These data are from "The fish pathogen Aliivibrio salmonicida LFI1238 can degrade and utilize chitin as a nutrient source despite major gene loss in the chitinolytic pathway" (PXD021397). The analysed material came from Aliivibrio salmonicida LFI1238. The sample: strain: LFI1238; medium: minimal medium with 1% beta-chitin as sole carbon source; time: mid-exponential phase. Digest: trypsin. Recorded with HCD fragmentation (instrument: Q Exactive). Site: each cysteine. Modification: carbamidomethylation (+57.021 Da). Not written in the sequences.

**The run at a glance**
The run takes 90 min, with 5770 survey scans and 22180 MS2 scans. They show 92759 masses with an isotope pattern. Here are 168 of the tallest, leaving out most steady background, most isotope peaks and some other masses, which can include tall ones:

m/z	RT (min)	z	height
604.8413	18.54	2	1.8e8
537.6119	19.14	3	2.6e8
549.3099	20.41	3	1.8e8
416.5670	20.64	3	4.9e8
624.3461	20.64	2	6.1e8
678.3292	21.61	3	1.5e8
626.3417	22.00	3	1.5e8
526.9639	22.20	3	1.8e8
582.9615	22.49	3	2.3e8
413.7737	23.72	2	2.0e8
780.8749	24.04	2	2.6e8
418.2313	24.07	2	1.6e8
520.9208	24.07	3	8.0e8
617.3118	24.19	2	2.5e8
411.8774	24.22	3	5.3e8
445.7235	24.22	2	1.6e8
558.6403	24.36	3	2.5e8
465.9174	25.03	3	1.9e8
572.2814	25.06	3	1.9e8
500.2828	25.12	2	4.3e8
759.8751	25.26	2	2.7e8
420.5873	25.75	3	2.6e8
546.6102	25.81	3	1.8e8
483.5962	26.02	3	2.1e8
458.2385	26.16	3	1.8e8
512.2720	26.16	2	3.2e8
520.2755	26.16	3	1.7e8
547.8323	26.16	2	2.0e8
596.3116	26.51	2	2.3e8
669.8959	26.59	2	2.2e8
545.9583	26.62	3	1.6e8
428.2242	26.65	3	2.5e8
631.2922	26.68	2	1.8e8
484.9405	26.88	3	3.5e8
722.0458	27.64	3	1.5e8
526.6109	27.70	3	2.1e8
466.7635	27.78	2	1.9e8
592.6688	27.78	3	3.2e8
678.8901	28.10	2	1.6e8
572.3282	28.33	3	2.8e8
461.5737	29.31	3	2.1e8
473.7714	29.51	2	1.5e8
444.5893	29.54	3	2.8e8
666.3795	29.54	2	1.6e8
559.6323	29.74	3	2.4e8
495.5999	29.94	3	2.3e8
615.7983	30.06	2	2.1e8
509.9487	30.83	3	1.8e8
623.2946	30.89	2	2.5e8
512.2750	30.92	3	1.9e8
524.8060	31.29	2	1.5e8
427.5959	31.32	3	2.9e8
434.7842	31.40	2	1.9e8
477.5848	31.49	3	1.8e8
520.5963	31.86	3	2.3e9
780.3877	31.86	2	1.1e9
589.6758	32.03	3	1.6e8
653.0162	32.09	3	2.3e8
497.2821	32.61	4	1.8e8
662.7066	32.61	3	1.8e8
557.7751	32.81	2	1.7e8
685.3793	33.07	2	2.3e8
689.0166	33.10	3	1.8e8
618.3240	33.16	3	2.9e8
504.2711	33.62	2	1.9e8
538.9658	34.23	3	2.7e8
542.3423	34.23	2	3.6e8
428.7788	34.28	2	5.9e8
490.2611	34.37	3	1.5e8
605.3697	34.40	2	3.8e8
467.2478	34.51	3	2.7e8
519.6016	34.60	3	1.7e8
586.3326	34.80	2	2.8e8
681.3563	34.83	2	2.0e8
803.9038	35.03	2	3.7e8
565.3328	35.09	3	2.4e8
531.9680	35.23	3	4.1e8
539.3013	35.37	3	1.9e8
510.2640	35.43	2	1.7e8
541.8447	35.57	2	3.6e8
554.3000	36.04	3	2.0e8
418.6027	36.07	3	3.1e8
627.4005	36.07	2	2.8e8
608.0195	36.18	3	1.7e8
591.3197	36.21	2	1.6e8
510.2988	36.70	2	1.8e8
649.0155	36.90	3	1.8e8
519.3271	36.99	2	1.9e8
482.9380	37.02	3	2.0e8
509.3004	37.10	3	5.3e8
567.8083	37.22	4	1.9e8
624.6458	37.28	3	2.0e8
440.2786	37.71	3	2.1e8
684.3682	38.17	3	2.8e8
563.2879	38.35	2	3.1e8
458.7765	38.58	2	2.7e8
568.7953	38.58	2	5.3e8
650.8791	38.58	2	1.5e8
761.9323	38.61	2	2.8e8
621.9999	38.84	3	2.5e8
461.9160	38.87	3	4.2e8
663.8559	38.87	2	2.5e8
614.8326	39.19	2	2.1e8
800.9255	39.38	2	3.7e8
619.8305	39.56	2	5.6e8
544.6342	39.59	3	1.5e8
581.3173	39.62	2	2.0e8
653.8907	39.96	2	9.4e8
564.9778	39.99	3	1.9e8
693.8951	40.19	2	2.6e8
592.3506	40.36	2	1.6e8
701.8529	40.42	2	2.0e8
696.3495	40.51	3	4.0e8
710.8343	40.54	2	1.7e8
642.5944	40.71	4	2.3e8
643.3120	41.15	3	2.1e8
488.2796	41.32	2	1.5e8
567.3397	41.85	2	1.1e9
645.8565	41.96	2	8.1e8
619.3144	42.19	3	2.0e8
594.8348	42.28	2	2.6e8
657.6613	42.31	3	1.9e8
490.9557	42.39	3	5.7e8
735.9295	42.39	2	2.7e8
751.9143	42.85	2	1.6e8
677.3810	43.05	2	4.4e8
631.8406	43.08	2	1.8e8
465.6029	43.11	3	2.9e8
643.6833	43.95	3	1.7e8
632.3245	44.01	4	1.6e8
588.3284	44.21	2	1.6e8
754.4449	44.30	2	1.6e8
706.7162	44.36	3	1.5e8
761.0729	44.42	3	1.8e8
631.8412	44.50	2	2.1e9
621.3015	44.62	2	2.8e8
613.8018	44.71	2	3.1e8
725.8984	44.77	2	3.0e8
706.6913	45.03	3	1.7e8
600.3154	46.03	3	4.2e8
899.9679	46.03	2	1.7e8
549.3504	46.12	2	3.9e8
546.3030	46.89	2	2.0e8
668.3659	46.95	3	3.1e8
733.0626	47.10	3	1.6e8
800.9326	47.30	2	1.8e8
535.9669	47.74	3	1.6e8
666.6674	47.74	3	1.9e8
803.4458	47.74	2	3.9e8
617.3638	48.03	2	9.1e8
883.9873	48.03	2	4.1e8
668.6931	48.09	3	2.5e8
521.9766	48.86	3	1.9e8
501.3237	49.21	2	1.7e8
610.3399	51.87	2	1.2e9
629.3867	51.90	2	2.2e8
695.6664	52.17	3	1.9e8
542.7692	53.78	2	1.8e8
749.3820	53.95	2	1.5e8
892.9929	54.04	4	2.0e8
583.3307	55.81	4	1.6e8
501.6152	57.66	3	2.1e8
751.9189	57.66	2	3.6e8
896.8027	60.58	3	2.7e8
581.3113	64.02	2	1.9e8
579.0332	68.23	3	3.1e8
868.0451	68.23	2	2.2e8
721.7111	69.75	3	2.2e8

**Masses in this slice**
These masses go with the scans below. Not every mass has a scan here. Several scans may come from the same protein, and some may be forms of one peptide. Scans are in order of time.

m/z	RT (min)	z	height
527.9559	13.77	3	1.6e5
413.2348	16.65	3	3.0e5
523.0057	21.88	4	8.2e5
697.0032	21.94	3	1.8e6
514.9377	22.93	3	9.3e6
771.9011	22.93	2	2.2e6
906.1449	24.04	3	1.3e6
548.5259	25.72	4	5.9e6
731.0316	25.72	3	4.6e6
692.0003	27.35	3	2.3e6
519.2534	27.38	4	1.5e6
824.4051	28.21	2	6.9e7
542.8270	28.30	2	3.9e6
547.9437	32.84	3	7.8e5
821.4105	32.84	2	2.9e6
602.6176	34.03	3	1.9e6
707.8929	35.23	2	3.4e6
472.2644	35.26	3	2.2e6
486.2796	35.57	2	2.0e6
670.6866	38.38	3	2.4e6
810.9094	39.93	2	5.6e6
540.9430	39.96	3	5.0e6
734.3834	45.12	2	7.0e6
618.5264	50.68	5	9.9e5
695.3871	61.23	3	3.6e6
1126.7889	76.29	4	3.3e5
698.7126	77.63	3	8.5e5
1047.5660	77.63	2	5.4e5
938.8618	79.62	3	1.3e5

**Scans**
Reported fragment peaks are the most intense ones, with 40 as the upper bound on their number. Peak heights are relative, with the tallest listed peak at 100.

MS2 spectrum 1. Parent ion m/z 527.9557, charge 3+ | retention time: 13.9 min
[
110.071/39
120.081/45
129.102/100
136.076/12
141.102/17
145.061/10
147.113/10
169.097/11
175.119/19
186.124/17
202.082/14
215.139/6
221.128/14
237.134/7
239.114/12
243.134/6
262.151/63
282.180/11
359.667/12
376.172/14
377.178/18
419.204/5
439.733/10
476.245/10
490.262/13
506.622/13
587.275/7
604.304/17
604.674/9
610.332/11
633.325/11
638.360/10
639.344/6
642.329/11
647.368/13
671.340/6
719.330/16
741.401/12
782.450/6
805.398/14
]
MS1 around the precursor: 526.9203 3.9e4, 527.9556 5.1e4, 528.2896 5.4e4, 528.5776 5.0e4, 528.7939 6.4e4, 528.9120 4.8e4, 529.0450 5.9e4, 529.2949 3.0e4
Proposed sequence: KMPKM[Oxidation]YLDILASR
Assignment confidence: 30%
Not ruled out: KM[Oxidation]PKMYLDILASR - 10%
From: Esterase FrsA (frsA, B6EIF0), if the peptide is right
Peak identities (top candidate):
136.076 → imm. Y
175.119 → y1
262.151 → y2
506.622 → prec-CH4SO(3+)
Looks chimeric with: THHVENFDQVDSR/3 at m/z 528.58, with b2 239.114, b3 376.172, y3 377.178, y4 476.245, y5 604.304, y6 719.330

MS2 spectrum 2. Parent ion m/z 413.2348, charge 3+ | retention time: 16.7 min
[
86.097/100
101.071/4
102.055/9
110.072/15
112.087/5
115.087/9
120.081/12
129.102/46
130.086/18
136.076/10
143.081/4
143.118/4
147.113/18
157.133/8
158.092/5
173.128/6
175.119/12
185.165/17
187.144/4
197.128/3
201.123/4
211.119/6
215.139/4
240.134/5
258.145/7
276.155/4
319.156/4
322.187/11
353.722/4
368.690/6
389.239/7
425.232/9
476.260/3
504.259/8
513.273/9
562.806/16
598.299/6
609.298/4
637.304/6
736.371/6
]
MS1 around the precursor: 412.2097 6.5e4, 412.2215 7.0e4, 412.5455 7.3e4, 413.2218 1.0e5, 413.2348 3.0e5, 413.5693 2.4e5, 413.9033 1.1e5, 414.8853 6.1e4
Proposed sequence: LVDRLHDLEK
Assignment confidence: 99%
From: histidine kinase (flaL, B6EJE1)
Peak identities:
86.097 → imm. L/I
102.055 → imm. E
110.072 → imm. H
112.087 → imm. R-NH3
129.102 → y1-H2O
130.086 → y1-NH3
147.113 → y1
185.165 → a2
258.145 → y2-H2O
276.155 → y2
389.239 → y3
425.232 → b7(2+)
513.273 → y8(2+)
562.806 → y9(2+)

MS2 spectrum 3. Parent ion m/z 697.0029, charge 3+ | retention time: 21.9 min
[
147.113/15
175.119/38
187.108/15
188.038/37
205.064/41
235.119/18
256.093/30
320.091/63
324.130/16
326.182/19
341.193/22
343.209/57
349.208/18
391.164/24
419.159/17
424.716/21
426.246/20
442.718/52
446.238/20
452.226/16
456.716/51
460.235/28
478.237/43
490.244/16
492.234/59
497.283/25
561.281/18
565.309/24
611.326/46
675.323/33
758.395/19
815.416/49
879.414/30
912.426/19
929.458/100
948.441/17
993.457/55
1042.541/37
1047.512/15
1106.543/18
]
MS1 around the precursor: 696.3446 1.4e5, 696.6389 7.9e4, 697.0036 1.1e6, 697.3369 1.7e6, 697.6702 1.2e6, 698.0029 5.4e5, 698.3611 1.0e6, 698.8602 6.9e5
Proposed sequence: GM[Oxidation]DVLKDHAINGFNAM[Oxidation]PAR
Assignment confidence: 99%
From: Cytochrome c (VSAL_I0093, B6EP52)
Peak identities:
175.119 → y1
205.064 → b2
256.093 → b3-CH4SO
320.091 → b3
324.130 → DHA internal
326.182 → y3-NH3
343.209 → y3
391.164 → a4
419.159 → b4
426.246 → y4-CH4SO
452.226 → KDHA internal
456.716 → b8(2+)
490.244 → y4
492.234 → b9(2+)
497.283 → y5-CH4SO
561.281 → y5
611.326 → y6-CH4SO
675.323 → y6
758.395 → y7-CH4SO
815.416 → y8-CH4SO
879.414 → y8
912.426 → b8
929.458 → y9-CH4SO
993.457 → y9
1042.541 → y10-CH4SO
1106.543 → y10

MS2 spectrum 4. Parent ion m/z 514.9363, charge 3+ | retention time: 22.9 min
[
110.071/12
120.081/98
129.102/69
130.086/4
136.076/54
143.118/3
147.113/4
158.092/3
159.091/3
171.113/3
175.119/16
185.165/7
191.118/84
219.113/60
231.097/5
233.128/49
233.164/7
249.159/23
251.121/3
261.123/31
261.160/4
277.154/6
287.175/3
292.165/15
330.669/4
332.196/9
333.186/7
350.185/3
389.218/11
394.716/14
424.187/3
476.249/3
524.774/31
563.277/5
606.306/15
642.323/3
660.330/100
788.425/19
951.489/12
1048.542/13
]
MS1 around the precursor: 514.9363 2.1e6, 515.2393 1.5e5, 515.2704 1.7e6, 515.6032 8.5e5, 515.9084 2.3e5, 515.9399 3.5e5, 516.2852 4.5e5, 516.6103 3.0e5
Proposed sequence: AFIYPYKPTESAR
Assignment confidence: 99%
From: Exported protein (VSAL_I1554, B6ELS1)
Peak identities:
120.081 → imm. F
136.076 → imm. Y
158.092 → y1-NH3
175.119 → y1
191.118 → a2
219.113 → b2
231.097 → TE internal
233.128 → YP-CO internal
233.164 → FI-CO internal
249.159 → IY-CO internal
261.123 → YP internal
261.160 → FI internal
277.154 → IY internal
292.165 → YK internal
330.669 → y6(2+)
332.196 → b3
333.186 → y3
389.218 → PYK internal
394.716 → y7(2+)
424.187 → YPY internal
476.249 → y8(2+)
524.774 → y9(2+)
563.277 → y5
606.306 → y10(2+)
642.323 → y6-H2O
660.330 → y6
788.425 → y7
951.489 → y8
1048.542 → y9

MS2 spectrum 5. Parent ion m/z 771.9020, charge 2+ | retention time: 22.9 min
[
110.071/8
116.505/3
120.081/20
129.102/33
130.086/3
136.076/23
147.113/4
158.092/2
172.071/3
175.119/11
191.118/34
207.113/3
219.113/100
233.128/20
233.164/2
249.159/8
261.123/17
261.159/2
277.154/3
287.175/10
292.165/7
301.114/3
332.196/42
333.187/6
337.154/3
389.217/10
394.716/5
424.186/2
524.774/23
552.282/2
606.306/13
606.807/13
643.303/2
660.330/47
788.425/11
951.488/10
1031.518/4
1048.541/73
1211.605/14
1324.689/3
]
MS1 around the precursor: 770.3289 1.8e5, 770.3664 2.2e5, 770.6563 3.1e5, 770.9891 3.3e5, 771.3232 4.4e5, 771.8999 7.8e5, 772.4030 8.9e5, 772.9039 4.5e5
Same neutral mass as scan 4, at another charge and at about the same time. Recurring here: that scan's y3, y6, y7, y7(2+), y8, y9, y9(2+) and y10(2+).
Proposed sequence: AFIYPYKPTESAR
Assignment confidence: 99%
From: Exported protein (VSAL_I1554, B6ELS1)
Peak identities:
120.081 → imm. F
136.076 → imm. Y
158.092 → y1-NH3
175.119 → y1
191.118 → a2
219.113 → b2
233.128 → YP-CO internal
233.164 → FI-CO internal
249.159 → IY-CO internal
261.123 → YP internal
261.159 → FI internal
277.154 → IY internal
292.165 → YK internal
332.196 → b3
333.187 → y3
389.217 → PYK internal
394.716 → y7(2+)
424.186 → YPY internal
524.774 → y9(2+)
552.282 → YPYK internal
606.306 → y10(2+)
606.807 → y10(2+)+i
643.303 → y6-NH3
660.330 → y6
788.425 → y7
951.488 → y8
1031.518 → y9-NH3
1048.541 → y9
1211.605 → y10
1324.689 → y11

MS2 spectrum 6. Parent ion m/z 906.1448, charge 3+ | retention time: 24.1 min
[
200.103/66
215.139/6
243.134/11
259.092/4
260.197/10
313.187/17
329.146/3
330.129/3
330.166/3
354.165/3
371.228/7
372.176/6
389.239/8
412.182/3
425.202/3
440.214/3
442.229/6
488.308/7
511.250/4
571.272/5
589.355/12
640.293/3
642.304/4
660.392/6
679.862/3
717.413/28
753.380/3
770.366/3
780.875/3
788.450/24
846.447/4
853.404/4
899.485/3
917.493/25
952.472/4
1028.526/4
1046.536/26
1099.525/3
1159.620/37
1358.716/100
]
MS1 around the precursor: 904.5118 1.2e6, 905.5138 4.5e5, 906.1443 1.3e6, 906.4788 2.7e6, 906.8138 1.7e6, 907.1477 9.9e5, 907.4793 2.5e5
Proposed sequence: no peptide assigned

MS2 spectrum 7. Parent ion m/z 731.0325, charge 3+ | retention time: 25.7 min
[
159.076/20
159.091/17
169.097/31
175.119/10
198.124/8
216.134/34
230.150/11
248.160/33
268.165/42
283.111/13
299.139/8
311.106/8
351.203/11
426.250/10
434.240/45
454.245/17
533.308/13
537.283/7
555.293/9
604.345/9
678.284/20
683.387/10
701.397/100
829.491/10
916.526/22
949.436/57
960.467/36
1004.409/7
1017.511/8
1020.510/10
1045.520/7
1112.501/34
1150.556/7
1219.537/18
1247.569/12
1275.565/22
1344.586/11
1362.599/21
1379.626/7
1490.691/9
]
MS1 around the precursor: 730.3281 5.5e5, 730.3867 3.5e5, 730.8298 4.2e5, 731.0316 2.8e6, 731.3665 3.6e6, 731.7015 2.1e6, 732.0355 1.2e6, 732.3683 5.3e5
Proposed sequence: TGIGADRYDYYSKPAVWTK
Assignment confidence: 99%
From: Exported protein (VSAL_I1554, B6ELS1)
Peak identities:
159.076 → b2
159.091 → imm. W
169.097 → PA internal
198.124 → SK-H2O internal
216.134 → SK internal
230.150 → y2-H2O
248.160 → y2
268.165 → PAV internal
351.203 → y6(2+)
434.240 → y3
454.245 → PAVW internal
533.308 → y4
555.293 → PAVWT internal
604.345 → y5
683.387 → y6-H2O
701.397 → y6
829.491 → y7
916.526 → y8
949.436 → b9
960.467 → y16(2+)
1045.520 → y18(2+)
1112.501 → b10
1247.569 → a11
1275.565 → b11
1344.586 → b12-H2O
1362.599 → b12
1490.691 → b13

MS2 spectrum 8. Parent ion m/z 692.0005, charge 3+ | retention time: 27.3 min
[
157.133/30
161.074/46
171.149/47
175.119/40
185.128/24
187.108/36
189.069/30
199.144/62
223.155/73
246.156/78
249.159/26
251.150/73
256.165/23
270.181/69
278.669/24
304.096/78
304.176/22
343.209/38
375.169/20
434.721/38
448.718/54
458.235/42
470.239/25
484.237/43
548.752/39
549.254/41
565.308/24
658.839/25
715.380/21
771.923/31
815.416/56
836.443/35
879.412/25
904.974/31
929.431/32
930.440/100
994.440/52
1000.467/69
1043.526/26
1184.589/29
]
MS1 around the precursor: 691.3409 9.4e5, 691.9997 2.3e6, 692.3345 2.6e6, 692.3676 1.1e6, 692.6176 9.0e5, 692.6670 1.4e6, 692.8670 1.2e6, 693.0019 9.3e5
Relative to scan 3, this peptide measures about 15.01 Da lighter. The peaks in common include that scan's y1, y3 and y8.
Proposed sequence: GMDVLKDHAIN[Deamidated]GFNAM[Oxidation]PAR
Assignment confidence: 98%
From: Cytochrome c (VSAL_I0093, B6EP52)
Peak identities:
161.074 → a2
175.119 → y1
189.069 → b2
246.156 → y2
304.096 → b3
343.209 → y3
448.718 → b8(2+)
484.237 → b9(2+)
815.416 → y8-CH4SO
879.412 → y8
930.440 → y9-CH4SO
994.440 → y9
1000.467 → y18-NH3(2+)
1043.526 → y10-CH4SO

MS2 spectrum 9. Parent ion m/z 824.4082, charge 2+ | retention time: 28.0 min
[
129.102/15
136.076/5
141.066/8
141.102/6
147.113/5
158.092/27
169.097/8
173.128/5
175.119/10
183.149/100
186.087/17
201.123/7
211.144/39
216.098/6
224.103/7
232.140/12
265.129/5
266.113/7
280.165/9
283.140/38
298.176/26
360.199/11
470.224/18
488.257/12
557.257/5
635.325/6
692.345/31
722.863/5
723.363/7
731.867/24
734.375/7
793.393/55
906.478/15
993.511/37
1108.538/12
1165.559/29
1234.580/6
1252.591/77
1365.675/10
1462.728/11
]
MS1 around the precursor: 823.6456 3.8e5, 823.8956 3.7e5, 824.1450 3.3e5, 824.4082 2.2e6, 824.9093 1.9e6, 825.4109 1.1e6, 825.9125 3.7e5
Proposed sequence: NAPISGDSITGFQQGR
Assignment confidence: 99%
From: Exported protein (VSAL_I1554, B6ELS1)
Peak identities:
141.102 → AP-CO internal
158.092 → a2
169.097 → AP internal
173.128 → IS-CO internal
175.119 → y1
183.149 → PI-CO internal
186.087 → b2
201.123 → IS internal
211.144 → PI internal
232.140 → y2
265.129 → b3-H2O
266.113 → b3-NH3
280.165 → PIS-H2O internal
283.140 → b3
298.176 → PIS internal
360.199 → y3
470.224 → PISGD internal
488.257 → y4
557.257 → PISGDS internal
635.325 → y5
692.345 → y6
722.863 → y14-H2O(2+)
723.363 → y14-H2O(2+)+i
731.867 → y14(2+)
793.393 → y7
906.478 → y8
993.511 → y9
1108.538 → y10
1165.559 → y11
1234.580 → y12-H2O
1252.591 → y12
1365.675 → y13
1462.728 → y14

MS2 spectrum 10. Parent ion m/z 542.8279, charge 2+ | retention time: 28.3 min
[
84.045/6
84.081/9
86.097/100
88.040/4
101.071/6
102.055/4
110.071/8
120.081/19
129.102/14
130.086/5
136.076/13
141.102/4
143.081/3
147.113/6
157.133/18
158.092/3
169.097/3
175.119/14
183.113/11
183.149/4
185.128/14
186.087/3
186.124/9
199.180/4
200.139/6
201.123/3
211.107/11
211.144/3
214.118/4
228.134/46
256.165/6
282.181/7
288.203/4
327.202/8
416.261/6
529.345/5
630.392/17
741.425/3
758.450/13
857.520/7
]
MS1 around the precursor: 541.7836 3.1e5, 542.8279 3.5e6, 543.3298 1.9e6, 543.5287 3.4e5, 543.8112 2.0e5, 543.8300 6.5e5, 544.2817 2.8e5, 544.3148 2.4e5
Proposed sequence: LNVQTIQLR
Assignment confidence: 99%
From: Thiamine-phosphate synthase (thiE, B6EGV2)
Peak identities:
84.045 → imm. Q-NH3
86.097 → imm. L/I
101.071 → imm. Q
158.092 → y1-NH3
175.119 → y1
186.124 → NV-CO internal
200.139 → a2
211.107 → b2-NH3
214.118 → NV internal
228.134 → b2
288.203 → y2
327.202 → b3
416.261 → y3
529.345 → y4
630.392 → y5
741.425 → y6-NH3
758.450 → y6
857.520 → y7

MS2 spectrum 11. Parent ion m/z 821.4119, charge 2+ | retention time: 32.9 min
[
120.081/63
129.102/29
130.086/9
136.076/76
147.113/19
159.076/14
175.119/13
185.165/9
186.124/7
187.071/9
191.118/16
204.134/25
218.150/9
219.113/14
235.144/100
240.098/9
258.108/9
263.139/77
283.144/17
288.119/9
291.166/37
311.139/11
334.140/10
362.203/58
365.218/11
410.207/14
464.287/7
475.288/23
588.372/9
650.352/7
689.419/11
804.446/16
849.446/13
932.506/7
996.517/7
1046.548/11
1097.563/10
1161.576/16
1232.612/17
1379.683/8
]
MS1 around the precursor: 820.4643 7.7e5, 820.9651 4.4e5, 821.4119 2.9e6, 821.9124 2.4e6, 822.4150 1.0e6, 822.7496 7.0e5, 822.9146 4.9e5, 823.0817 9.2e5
Proposed sequence: VYFADNQDTLIASGK
Assignment confidence: 99%
From: Negative modulator of initiation of replication (seqA, B6EHM3)
Peak identities:
120.081 → imm. F
129.102 → y1-H2O
130.086 → y1-NH3
136.076 → imm. Y
147.113 → y1
159.076 → AS internal
186.124 → y2-H2O
187.071 → AD internal
191.118 → FA-CO internal
204.134 → y2
219.113 → FA internal
235.144 → a2
263.139 → b2
283.144 → YF-CO internal
291.166 → y3
311.139 → YF internal
334.140 → FAD internal
362.203 → y4
410.207 → b3
475.288 → y5
588.372 → y6
689.419 → y7
804.446 → y8
932.506 → y9
1046.548 → y10
1161.576 → y11
1232.612 → y12
1379.683 → y13

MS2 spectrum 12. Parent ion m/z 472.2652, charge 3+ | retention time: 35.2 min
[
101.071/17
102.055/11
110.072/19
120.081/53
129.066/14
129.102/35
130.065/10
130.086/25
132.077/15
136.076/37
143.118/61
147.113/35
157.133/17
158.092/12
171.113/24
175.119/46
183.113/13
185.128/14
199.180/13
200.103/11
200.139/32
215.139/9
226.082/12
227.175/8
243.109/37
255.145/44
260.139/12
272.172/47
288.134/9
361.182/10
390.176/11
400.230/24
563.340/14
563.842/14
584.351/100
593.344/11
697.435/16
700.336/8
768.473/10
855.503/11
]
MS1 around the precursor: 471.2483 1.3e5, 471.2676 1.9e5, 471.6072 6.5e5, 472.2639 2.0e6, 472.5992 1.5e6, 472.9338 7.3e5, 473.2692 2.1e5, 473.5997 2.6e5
Proposed sequence: AVNQFSAILAQPR
Assignment confidence: 99%
From: Thiamine-phosphate synthase (thiE, B6EGV2)
Peak identities:
101.071 → imm. Q
120.081 → imm. F
143.118 → a2
157.133 → AI-CO internal
158.092 → y1-NH3
171.113 → b2
175.119 → y1
185.128 → AI internal
199.180 → IL-CO internal
200.103 → AQ internal
227.175 → IL internal
243.109 → NQ internal
255.145 → y2-NH3
272.172 → y2
390.176 → NQF internal
400.230 → y3
584.351 → y5
697.435 → y6
700.336 → b7-H2O
768.473 → y7
855.503 → y8

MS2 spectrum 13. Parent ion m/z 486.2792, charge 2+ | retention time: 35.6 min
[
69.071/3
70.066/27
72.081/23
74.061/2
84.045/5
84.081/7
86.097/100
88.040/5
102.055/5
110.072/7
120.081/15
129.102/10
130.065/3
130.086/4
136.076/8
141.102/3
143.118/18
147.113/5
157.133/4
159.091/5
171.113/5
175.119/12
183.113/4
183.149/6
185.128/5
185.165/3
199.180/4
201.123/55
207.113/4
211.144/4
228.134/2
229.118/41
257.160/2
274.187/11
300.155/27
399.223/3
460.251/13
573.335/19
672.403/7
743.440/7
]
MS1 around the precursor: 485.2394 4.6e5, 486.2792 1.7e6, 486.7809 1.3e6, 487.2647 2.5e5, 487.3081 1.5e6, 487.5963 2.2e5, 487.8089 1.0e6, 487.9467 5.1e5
Proposed sequence: DLAVLGEVR
Assignment confidence: 99%
From: histidine kinase (VSAL_I2131, B6EI77)
Peak identities:
72.081 → imm. V
84.045 → imm. E-H2O
86.097 → imm. L/I
88.040 → a1
102.055 → imm. E
143.118 → AV-CO internal
157.133 → LA-CO internal
171.113 → AV internal
175.119 → y1
185.128 → LA internal
201.123 → a2
229.118 → b2
257.160 → y2-NH3
274.187 → y2
300.155 → b3
399.223 → b4
460.251 → y4
573.335 → y5
672.403 → y6
743.440 → y7

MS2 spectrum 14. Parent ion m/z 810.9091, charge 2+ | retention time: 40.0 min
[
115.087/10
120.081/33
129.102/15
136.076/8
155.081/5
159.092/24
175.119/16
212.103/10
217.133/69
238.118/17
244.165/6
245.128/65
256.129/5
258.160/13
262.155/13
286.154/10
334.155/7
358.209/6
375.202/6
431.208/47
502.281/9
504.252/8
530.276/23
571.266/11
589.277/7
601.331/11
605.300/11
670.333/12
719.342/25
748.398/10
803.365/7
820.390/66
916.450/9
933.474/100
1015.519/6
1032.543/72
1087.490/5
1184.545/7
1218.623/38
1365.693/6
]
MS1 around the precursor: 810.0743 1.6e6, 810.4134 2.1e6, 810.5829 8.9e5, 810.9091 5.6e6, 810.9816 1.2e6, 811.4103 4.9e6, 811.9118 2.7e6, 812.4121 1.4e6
Proposed sequence: GTPFWVITNTNTNR
Assignment confidence: 99%
From: Negative modulator of initiation of replication (seqA, B6EHM3)
Peak identities:
120.081 → imm. F
159.092 → imm. W
175.119 → y1
217.133 → PF-CO internal
238.118 → b3-H2O
245.128 → PF internal
256.129 → b3
258.160 → WV-CO internal
286.154 → WV internal
334.155 → FW internal
431.208 → PFW internal
504.252 → y4
530.276 → PFWV internal
571.266 → b5-H2O
589.277 → b5
605.300 → y5
670.333 → b6-H2O
719.342 → y6
803.365 → y7-NH3
820.390 → y7
916.450 → y8-NH3
933.474 → y8
1015.519 → y9-NH3
1032.543 → y9
1218.623 → y10
1365.693 → y11

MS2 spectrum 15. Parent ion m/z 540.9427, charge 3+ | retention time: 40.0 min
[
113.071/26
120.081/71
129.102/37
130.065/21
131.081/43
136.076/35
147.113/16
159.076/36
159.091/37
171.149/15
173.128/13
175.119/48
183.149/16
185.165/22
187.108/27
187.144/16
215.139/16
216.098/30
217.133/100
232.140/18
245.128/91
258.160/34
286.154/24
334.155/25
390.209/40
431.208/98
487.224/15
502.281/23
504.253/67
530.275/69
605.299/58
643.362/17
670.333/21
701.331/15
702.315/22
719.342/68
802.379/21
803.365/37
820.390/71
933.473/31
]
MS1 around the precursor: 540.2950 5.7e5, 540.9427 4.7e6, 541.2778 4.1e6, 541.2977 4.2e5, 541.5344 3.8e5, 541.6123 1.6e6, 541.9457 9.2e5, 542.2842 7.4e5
Same neutral mass as scan 14, in a different charge state and at about the same time. Recurring here: scan 14's y1, y4, y5, y6, y7 and y8.
Proposed sequence: GTPFWVITNTNTNR
Assignment confidence: 99%
From: Negative modulator of initiation of replication (seqA, B6EHM3)
Peak identities:
120.081 → imm. F
131.081 → a2
159.076 → b2
159.091 → imm. W
175.119 → y1
187.144 → IT-CO internal
215.139 → IT internal
216.098 → TN internal
217.133 → PF-CO internal
245.128 → PF internal
258.160 → WV-CO internal
286.154 → WV internal
334.155 → FW internal
390.209 → y3
431.208 → PFW internal
487.224 → y4-NH3
504.253 → y4
530.275 → PFWV internal
605.299 → y5
643.362 → PFWVI internal
670.333 → b6-H2O
701.331 → y6-H2O
702.315 → y6-NH3
719.342 → y6
802.379 → y7-H2O
803.365 → y7-NH3
820.390 → y7
933.473 → y8

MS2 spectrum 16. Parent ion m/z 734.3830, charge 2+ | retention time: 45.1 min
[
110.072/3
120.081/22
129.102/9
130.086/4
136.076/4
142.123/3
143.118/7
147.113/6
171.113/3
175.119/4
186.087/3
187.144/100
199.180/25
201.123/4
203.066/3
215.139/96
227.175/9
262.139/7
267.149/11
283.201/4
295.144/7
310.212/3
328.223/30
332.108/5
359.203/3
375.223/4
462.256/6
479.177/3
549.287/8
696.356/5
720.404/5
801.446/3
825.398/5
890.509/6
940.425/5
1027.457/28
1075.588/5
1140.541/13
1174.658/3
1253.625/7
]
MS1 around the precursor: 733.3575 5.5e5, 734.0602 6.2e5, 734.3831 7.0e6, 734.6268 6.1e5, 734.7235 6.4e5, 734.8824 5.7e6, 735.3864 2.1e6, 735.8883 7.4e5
Proposed sequence: TLLISDEFSSLDK
Assignment confidence: 99%
From: Negative modulator of initiation of replication (seqA, B6EHM3)
Peak identities:
120.081 → imm. F
129.102 → y1-H2O
130.086 → y1-NH3
147.113 → y1
187.144 → a2
199.180 → LL-CO internal
201.123 → IS internal
203.066 → SD internal
215.139 → b2
227.175 → LL internal
262.139 → y2
310.212 → b3-H2O
328.223 → b3
332.108 → SDE internal
375.223 → y3
462.256 → y4
479.177 → SDEF internal
549.287 → y5
696.356 → y6
825.398 → y7
940.425 → y8
1027.457 → y9
1140.541 → y10
1253.625 → y11

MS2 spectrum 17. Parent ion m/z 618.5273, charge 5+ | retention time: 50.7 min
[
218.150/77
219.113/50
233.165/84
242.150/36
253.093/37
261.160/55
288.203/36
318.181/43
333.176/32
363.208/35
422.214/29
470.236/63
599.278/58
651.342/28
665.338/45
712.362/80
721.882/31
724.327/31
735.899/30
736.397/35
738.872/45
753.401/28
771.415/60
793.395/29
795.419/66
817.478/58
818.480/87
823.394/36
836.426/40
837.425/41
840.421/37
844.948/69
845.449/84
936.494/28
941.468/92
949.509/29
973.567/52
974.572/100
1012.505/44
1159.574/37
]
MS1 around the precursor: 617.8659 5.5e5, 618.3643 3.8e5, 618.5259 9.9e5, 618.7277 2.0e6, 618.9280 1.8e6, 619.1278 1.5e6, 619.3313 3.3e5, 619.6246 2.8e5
Proposed sequence: FAGIHNLPINDHFLVLQFATQLEHDAK
Assignment confidence: 99%
From: Alpha-galactosidase (VSAL_II0770, B6ES39)
Peak identities:
218.150 → y2
219.113 → b2
233.165 → FL-CO internal
242.150 → LQ internal
253.093 → DH internal
261.160 → FL internal
333.176 → y3
422.214 → GIHN internal
470.236 → y4
599.278 → y5
665.338 → b12(2+)
712.362 → y6
738.872 → b13(2+)
753.401 → b7
795.419 → b14(2+)
823.394 → y7-NH3
840.421 → y7
844.948 → b15(2+)
845.449 → b15(2+)+i
941.468 → y8
1012.505 → y9
1159.574 → y10

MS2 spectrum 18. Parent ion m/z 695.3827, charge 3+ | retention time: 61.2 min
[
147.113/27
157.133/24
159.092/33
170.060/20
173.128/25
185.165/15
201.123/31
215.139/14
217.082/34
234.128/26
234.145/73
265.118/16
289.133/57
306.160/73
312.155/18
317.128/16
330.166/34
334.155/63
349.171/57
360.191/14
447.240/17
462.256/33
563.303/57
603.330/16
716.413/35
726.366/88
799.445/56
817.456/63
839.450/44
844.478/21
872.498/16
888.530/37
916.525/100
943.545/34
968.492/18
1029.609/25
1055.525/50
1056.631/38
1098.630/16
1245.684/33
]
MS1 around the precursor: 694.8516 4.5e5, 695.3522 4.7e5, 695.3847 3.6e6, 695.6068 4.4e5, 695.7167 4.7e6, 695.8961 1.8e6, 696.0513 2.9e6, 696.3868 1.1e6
Proposed sequence: AIDRFLTVLSELYTIDSK
Assignment confidence: 99%
From: Negative modulator of initiation of replication (seqA, B6EHM3)
Peak identities:
147.113 → y1
157.133 → a2
173.128 → TV-CO internal
201.123 → TV internal
215.139 → LT internal
217.082 → SE internal
234.145 → y2
265.118 → YT internal
312.155 → LSE-H2O internal
330.166 → LSE internal
349.171 → y3
462.256 → y4
563.303 → y5
603.330 → b5
716.413 → b6
726.366 → y6
799.445 → b7-H2O
817.456 → b7
839.450 → y7
888.530 → a8
916.525 → b8
968.492 → y8
1029.609 → b9
1055.525 → y9
1098.630 → b10-H2O
1245.684 → b11

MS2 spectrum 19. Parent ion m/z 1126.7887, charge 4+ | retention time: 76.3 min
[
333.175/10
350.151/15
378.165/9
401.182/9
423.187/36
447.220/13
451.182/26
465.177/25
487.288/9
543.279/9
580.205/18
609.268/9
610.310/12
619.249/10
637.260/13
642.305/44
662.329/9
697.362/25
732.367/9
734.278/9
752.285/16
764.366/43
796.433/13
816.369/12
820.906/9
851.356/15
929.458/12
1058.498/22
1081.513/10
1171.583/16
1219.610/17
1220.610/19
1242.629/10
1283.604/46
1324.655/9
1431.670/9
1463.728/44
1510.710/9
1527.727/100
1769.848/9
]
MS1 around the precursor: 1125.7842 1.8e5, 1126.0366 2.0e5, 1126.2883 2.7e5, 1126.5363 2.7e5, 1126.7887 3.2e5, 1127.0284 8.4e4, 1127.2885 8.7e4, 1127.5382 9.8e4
Proposed sequence: unknown

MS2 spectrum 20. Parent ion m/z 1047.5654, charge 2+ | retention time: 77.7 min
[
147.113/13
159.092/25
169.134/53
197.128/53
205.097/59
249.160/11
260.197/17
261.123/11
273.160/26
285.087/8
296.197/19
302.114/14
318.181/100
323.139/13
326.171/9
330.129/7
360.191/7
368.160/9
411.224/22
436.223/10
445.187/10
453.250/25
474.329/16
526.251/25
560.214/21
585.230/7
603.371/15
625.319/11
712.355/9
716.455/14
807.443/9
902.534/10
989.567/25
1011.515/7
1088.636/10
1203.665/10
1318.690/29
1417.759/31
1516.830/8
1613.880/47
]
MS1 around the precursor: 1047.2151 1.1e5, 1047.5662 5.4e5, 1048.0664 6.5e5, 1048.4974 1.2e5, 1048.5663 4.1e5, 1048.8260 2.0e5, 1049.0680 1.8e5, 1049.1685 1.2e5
Proposed sequence: FGLYPVVDDVSWIETLLK
Assignment confidence: 99%
From: Thiamine-phosphate synthase (thiE, B6EGV2)
Peak identities:
147.113 → y1
159.092 → imm. W
169.134 → PV-CO internal
197.128 → PV internal
205.097 → b2
260.197 → y2
261.123 → YP internal
296.197 → PVV internal
318.181 → b3
330.129 → VDD internal
360.191 → YPV internal
411.224 → PVVD internal
474.329 → y4
526.251 → PVVDD internal
603.371 → y5
625.319 → PVVDDV internal
716.455 → y6
807.443 → y14(2+)
902.534 → y7
989.567 → y8
1088.636 → y9
1203.665 → y10
1318.690 → y11
1417.759 → y12
1516.830 → y13
1613.880 → y14

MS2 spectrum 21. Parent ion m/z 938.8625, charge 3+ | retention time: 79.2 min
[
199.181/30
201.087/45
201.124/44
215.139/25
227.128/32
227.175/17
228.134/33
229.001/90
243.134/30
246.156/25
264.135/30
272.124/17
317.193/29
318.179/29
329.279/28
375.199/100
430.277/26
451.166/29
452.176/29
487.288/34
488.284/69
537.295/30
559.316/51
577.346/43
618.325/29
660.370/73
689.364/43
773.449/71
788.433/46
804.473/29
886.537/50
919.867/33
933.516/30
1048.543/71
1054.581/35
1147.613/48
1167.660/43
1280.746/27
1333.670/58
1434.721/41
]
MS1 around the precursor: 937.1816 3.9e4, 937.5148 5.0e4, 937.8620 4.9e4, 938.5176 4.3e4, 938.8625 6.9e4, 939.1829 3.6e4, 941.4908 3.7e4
Proposed sequence: none found

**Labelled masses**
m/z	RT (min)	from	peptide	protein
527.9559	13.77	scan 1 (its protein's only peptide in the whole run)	KMPKM[Oxidation]YLDILASR (only a guess)	frsA, if the peptide is right (rests on one peptide)
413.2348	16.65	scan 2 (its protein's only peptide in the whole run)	LVDRLHDLEK	flaL (rests on one peptide)
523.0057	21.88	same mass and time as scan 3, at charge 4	GM[Oxidation]DVLKDHAINGFNAM[Oxidation]PAR	Cytochrome c (B6EP52)
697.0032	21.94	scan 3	GM[Oxidation]DVLKDHAINGFNAM[Oxidation]PAR	Cytochrome c (B6EP52)
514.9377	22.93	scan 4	AFIYPYKPTESAR	Exported protein (B6ELS1)
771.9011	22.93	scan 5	AFIYPYKPTESAR	Exported protein (B6ELS1)
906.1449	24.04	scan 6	unassigned	-
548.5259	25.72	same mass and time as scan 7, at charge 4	TGIGADRYDYYSKPAVWTK	Exported protein (B6ELS1)
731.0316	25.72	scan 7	TGIGADRYDYYSKPAVWTK	Exported protein (B6ELS1)
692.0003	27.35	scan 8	GMDVLKDHAIN[Deamidated]GFNAM[Oxidation]PAR	Cytochrome c (B6EP52)
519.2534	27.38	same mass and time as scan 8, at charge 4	GMDVLKDHAIN[Deamidated]GFNAM[Oxidation]PAR	Cytochrome c (B6EP52)
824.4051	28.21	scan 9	NAPISGDSITGFQQGR	Exported protein (B6ELS1)
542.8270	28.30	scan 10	LNVQTIQLR	thiE
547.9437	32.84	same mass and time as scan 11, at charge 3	VYFADNQDTLIASGK	seqA
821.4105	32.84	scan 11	VYFADNQDTLIASGK	seqA
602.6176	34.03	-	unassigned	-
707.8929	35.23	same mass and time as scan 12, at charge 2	AVNQFSAILAQPR	thiE
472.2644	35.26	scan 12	AVNQFSAILAQPR	thiE
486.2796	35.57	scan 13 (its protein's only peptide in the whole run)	DLAVLGEVR	histidine kinase (B6EI77) (rests on one peptide)
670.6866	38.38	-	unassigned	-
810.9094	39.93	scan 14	GTPFWVITNTNTNR	seqA
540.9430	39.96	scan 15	GTPFWVITNTNTNR	seqA
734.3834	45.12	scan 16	TLLISDEFSSLDK	seqA
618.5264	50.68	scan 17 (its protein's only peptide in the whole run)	FAGIHNLPINDHFLVLQFATQLEHDAK	Alpha-galactosidase (B6ES39) (rests on one peptide)
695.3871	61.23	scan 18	AIDRFLTVLSELYTIDSK	seqA
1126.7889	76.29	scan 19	unassigned	-
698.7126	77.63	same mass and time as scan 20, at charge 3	FGLYPVVDDVSWIETLLK	thiE
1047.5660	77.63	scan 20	FGLYPVVDDVSWIETLLK	thiE
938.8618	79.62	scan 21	unassigned	-

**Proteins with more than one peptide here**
- Scans 4, 5, 7 and 9: 3 peptides of Exported protein (VSAL_I1554, B6ELS1). These scans cover residues 184-199, 216-234 and 413-425 of its 554 residues.
- Scans 10, 12 and 20: 3 peptides of Thiamine-phosphate synthase (thiE, B6EGV2). These scans cover residues 12-38 and 197-209 of its 226 residues.
- Scans 11, 14, 15, 16 and 18: 4 peptides of Negative modulator of initiation of replication (seqA, B6EHM3). These scans cover residues 74-104, 118-132 and 141-154 of its 180 residues.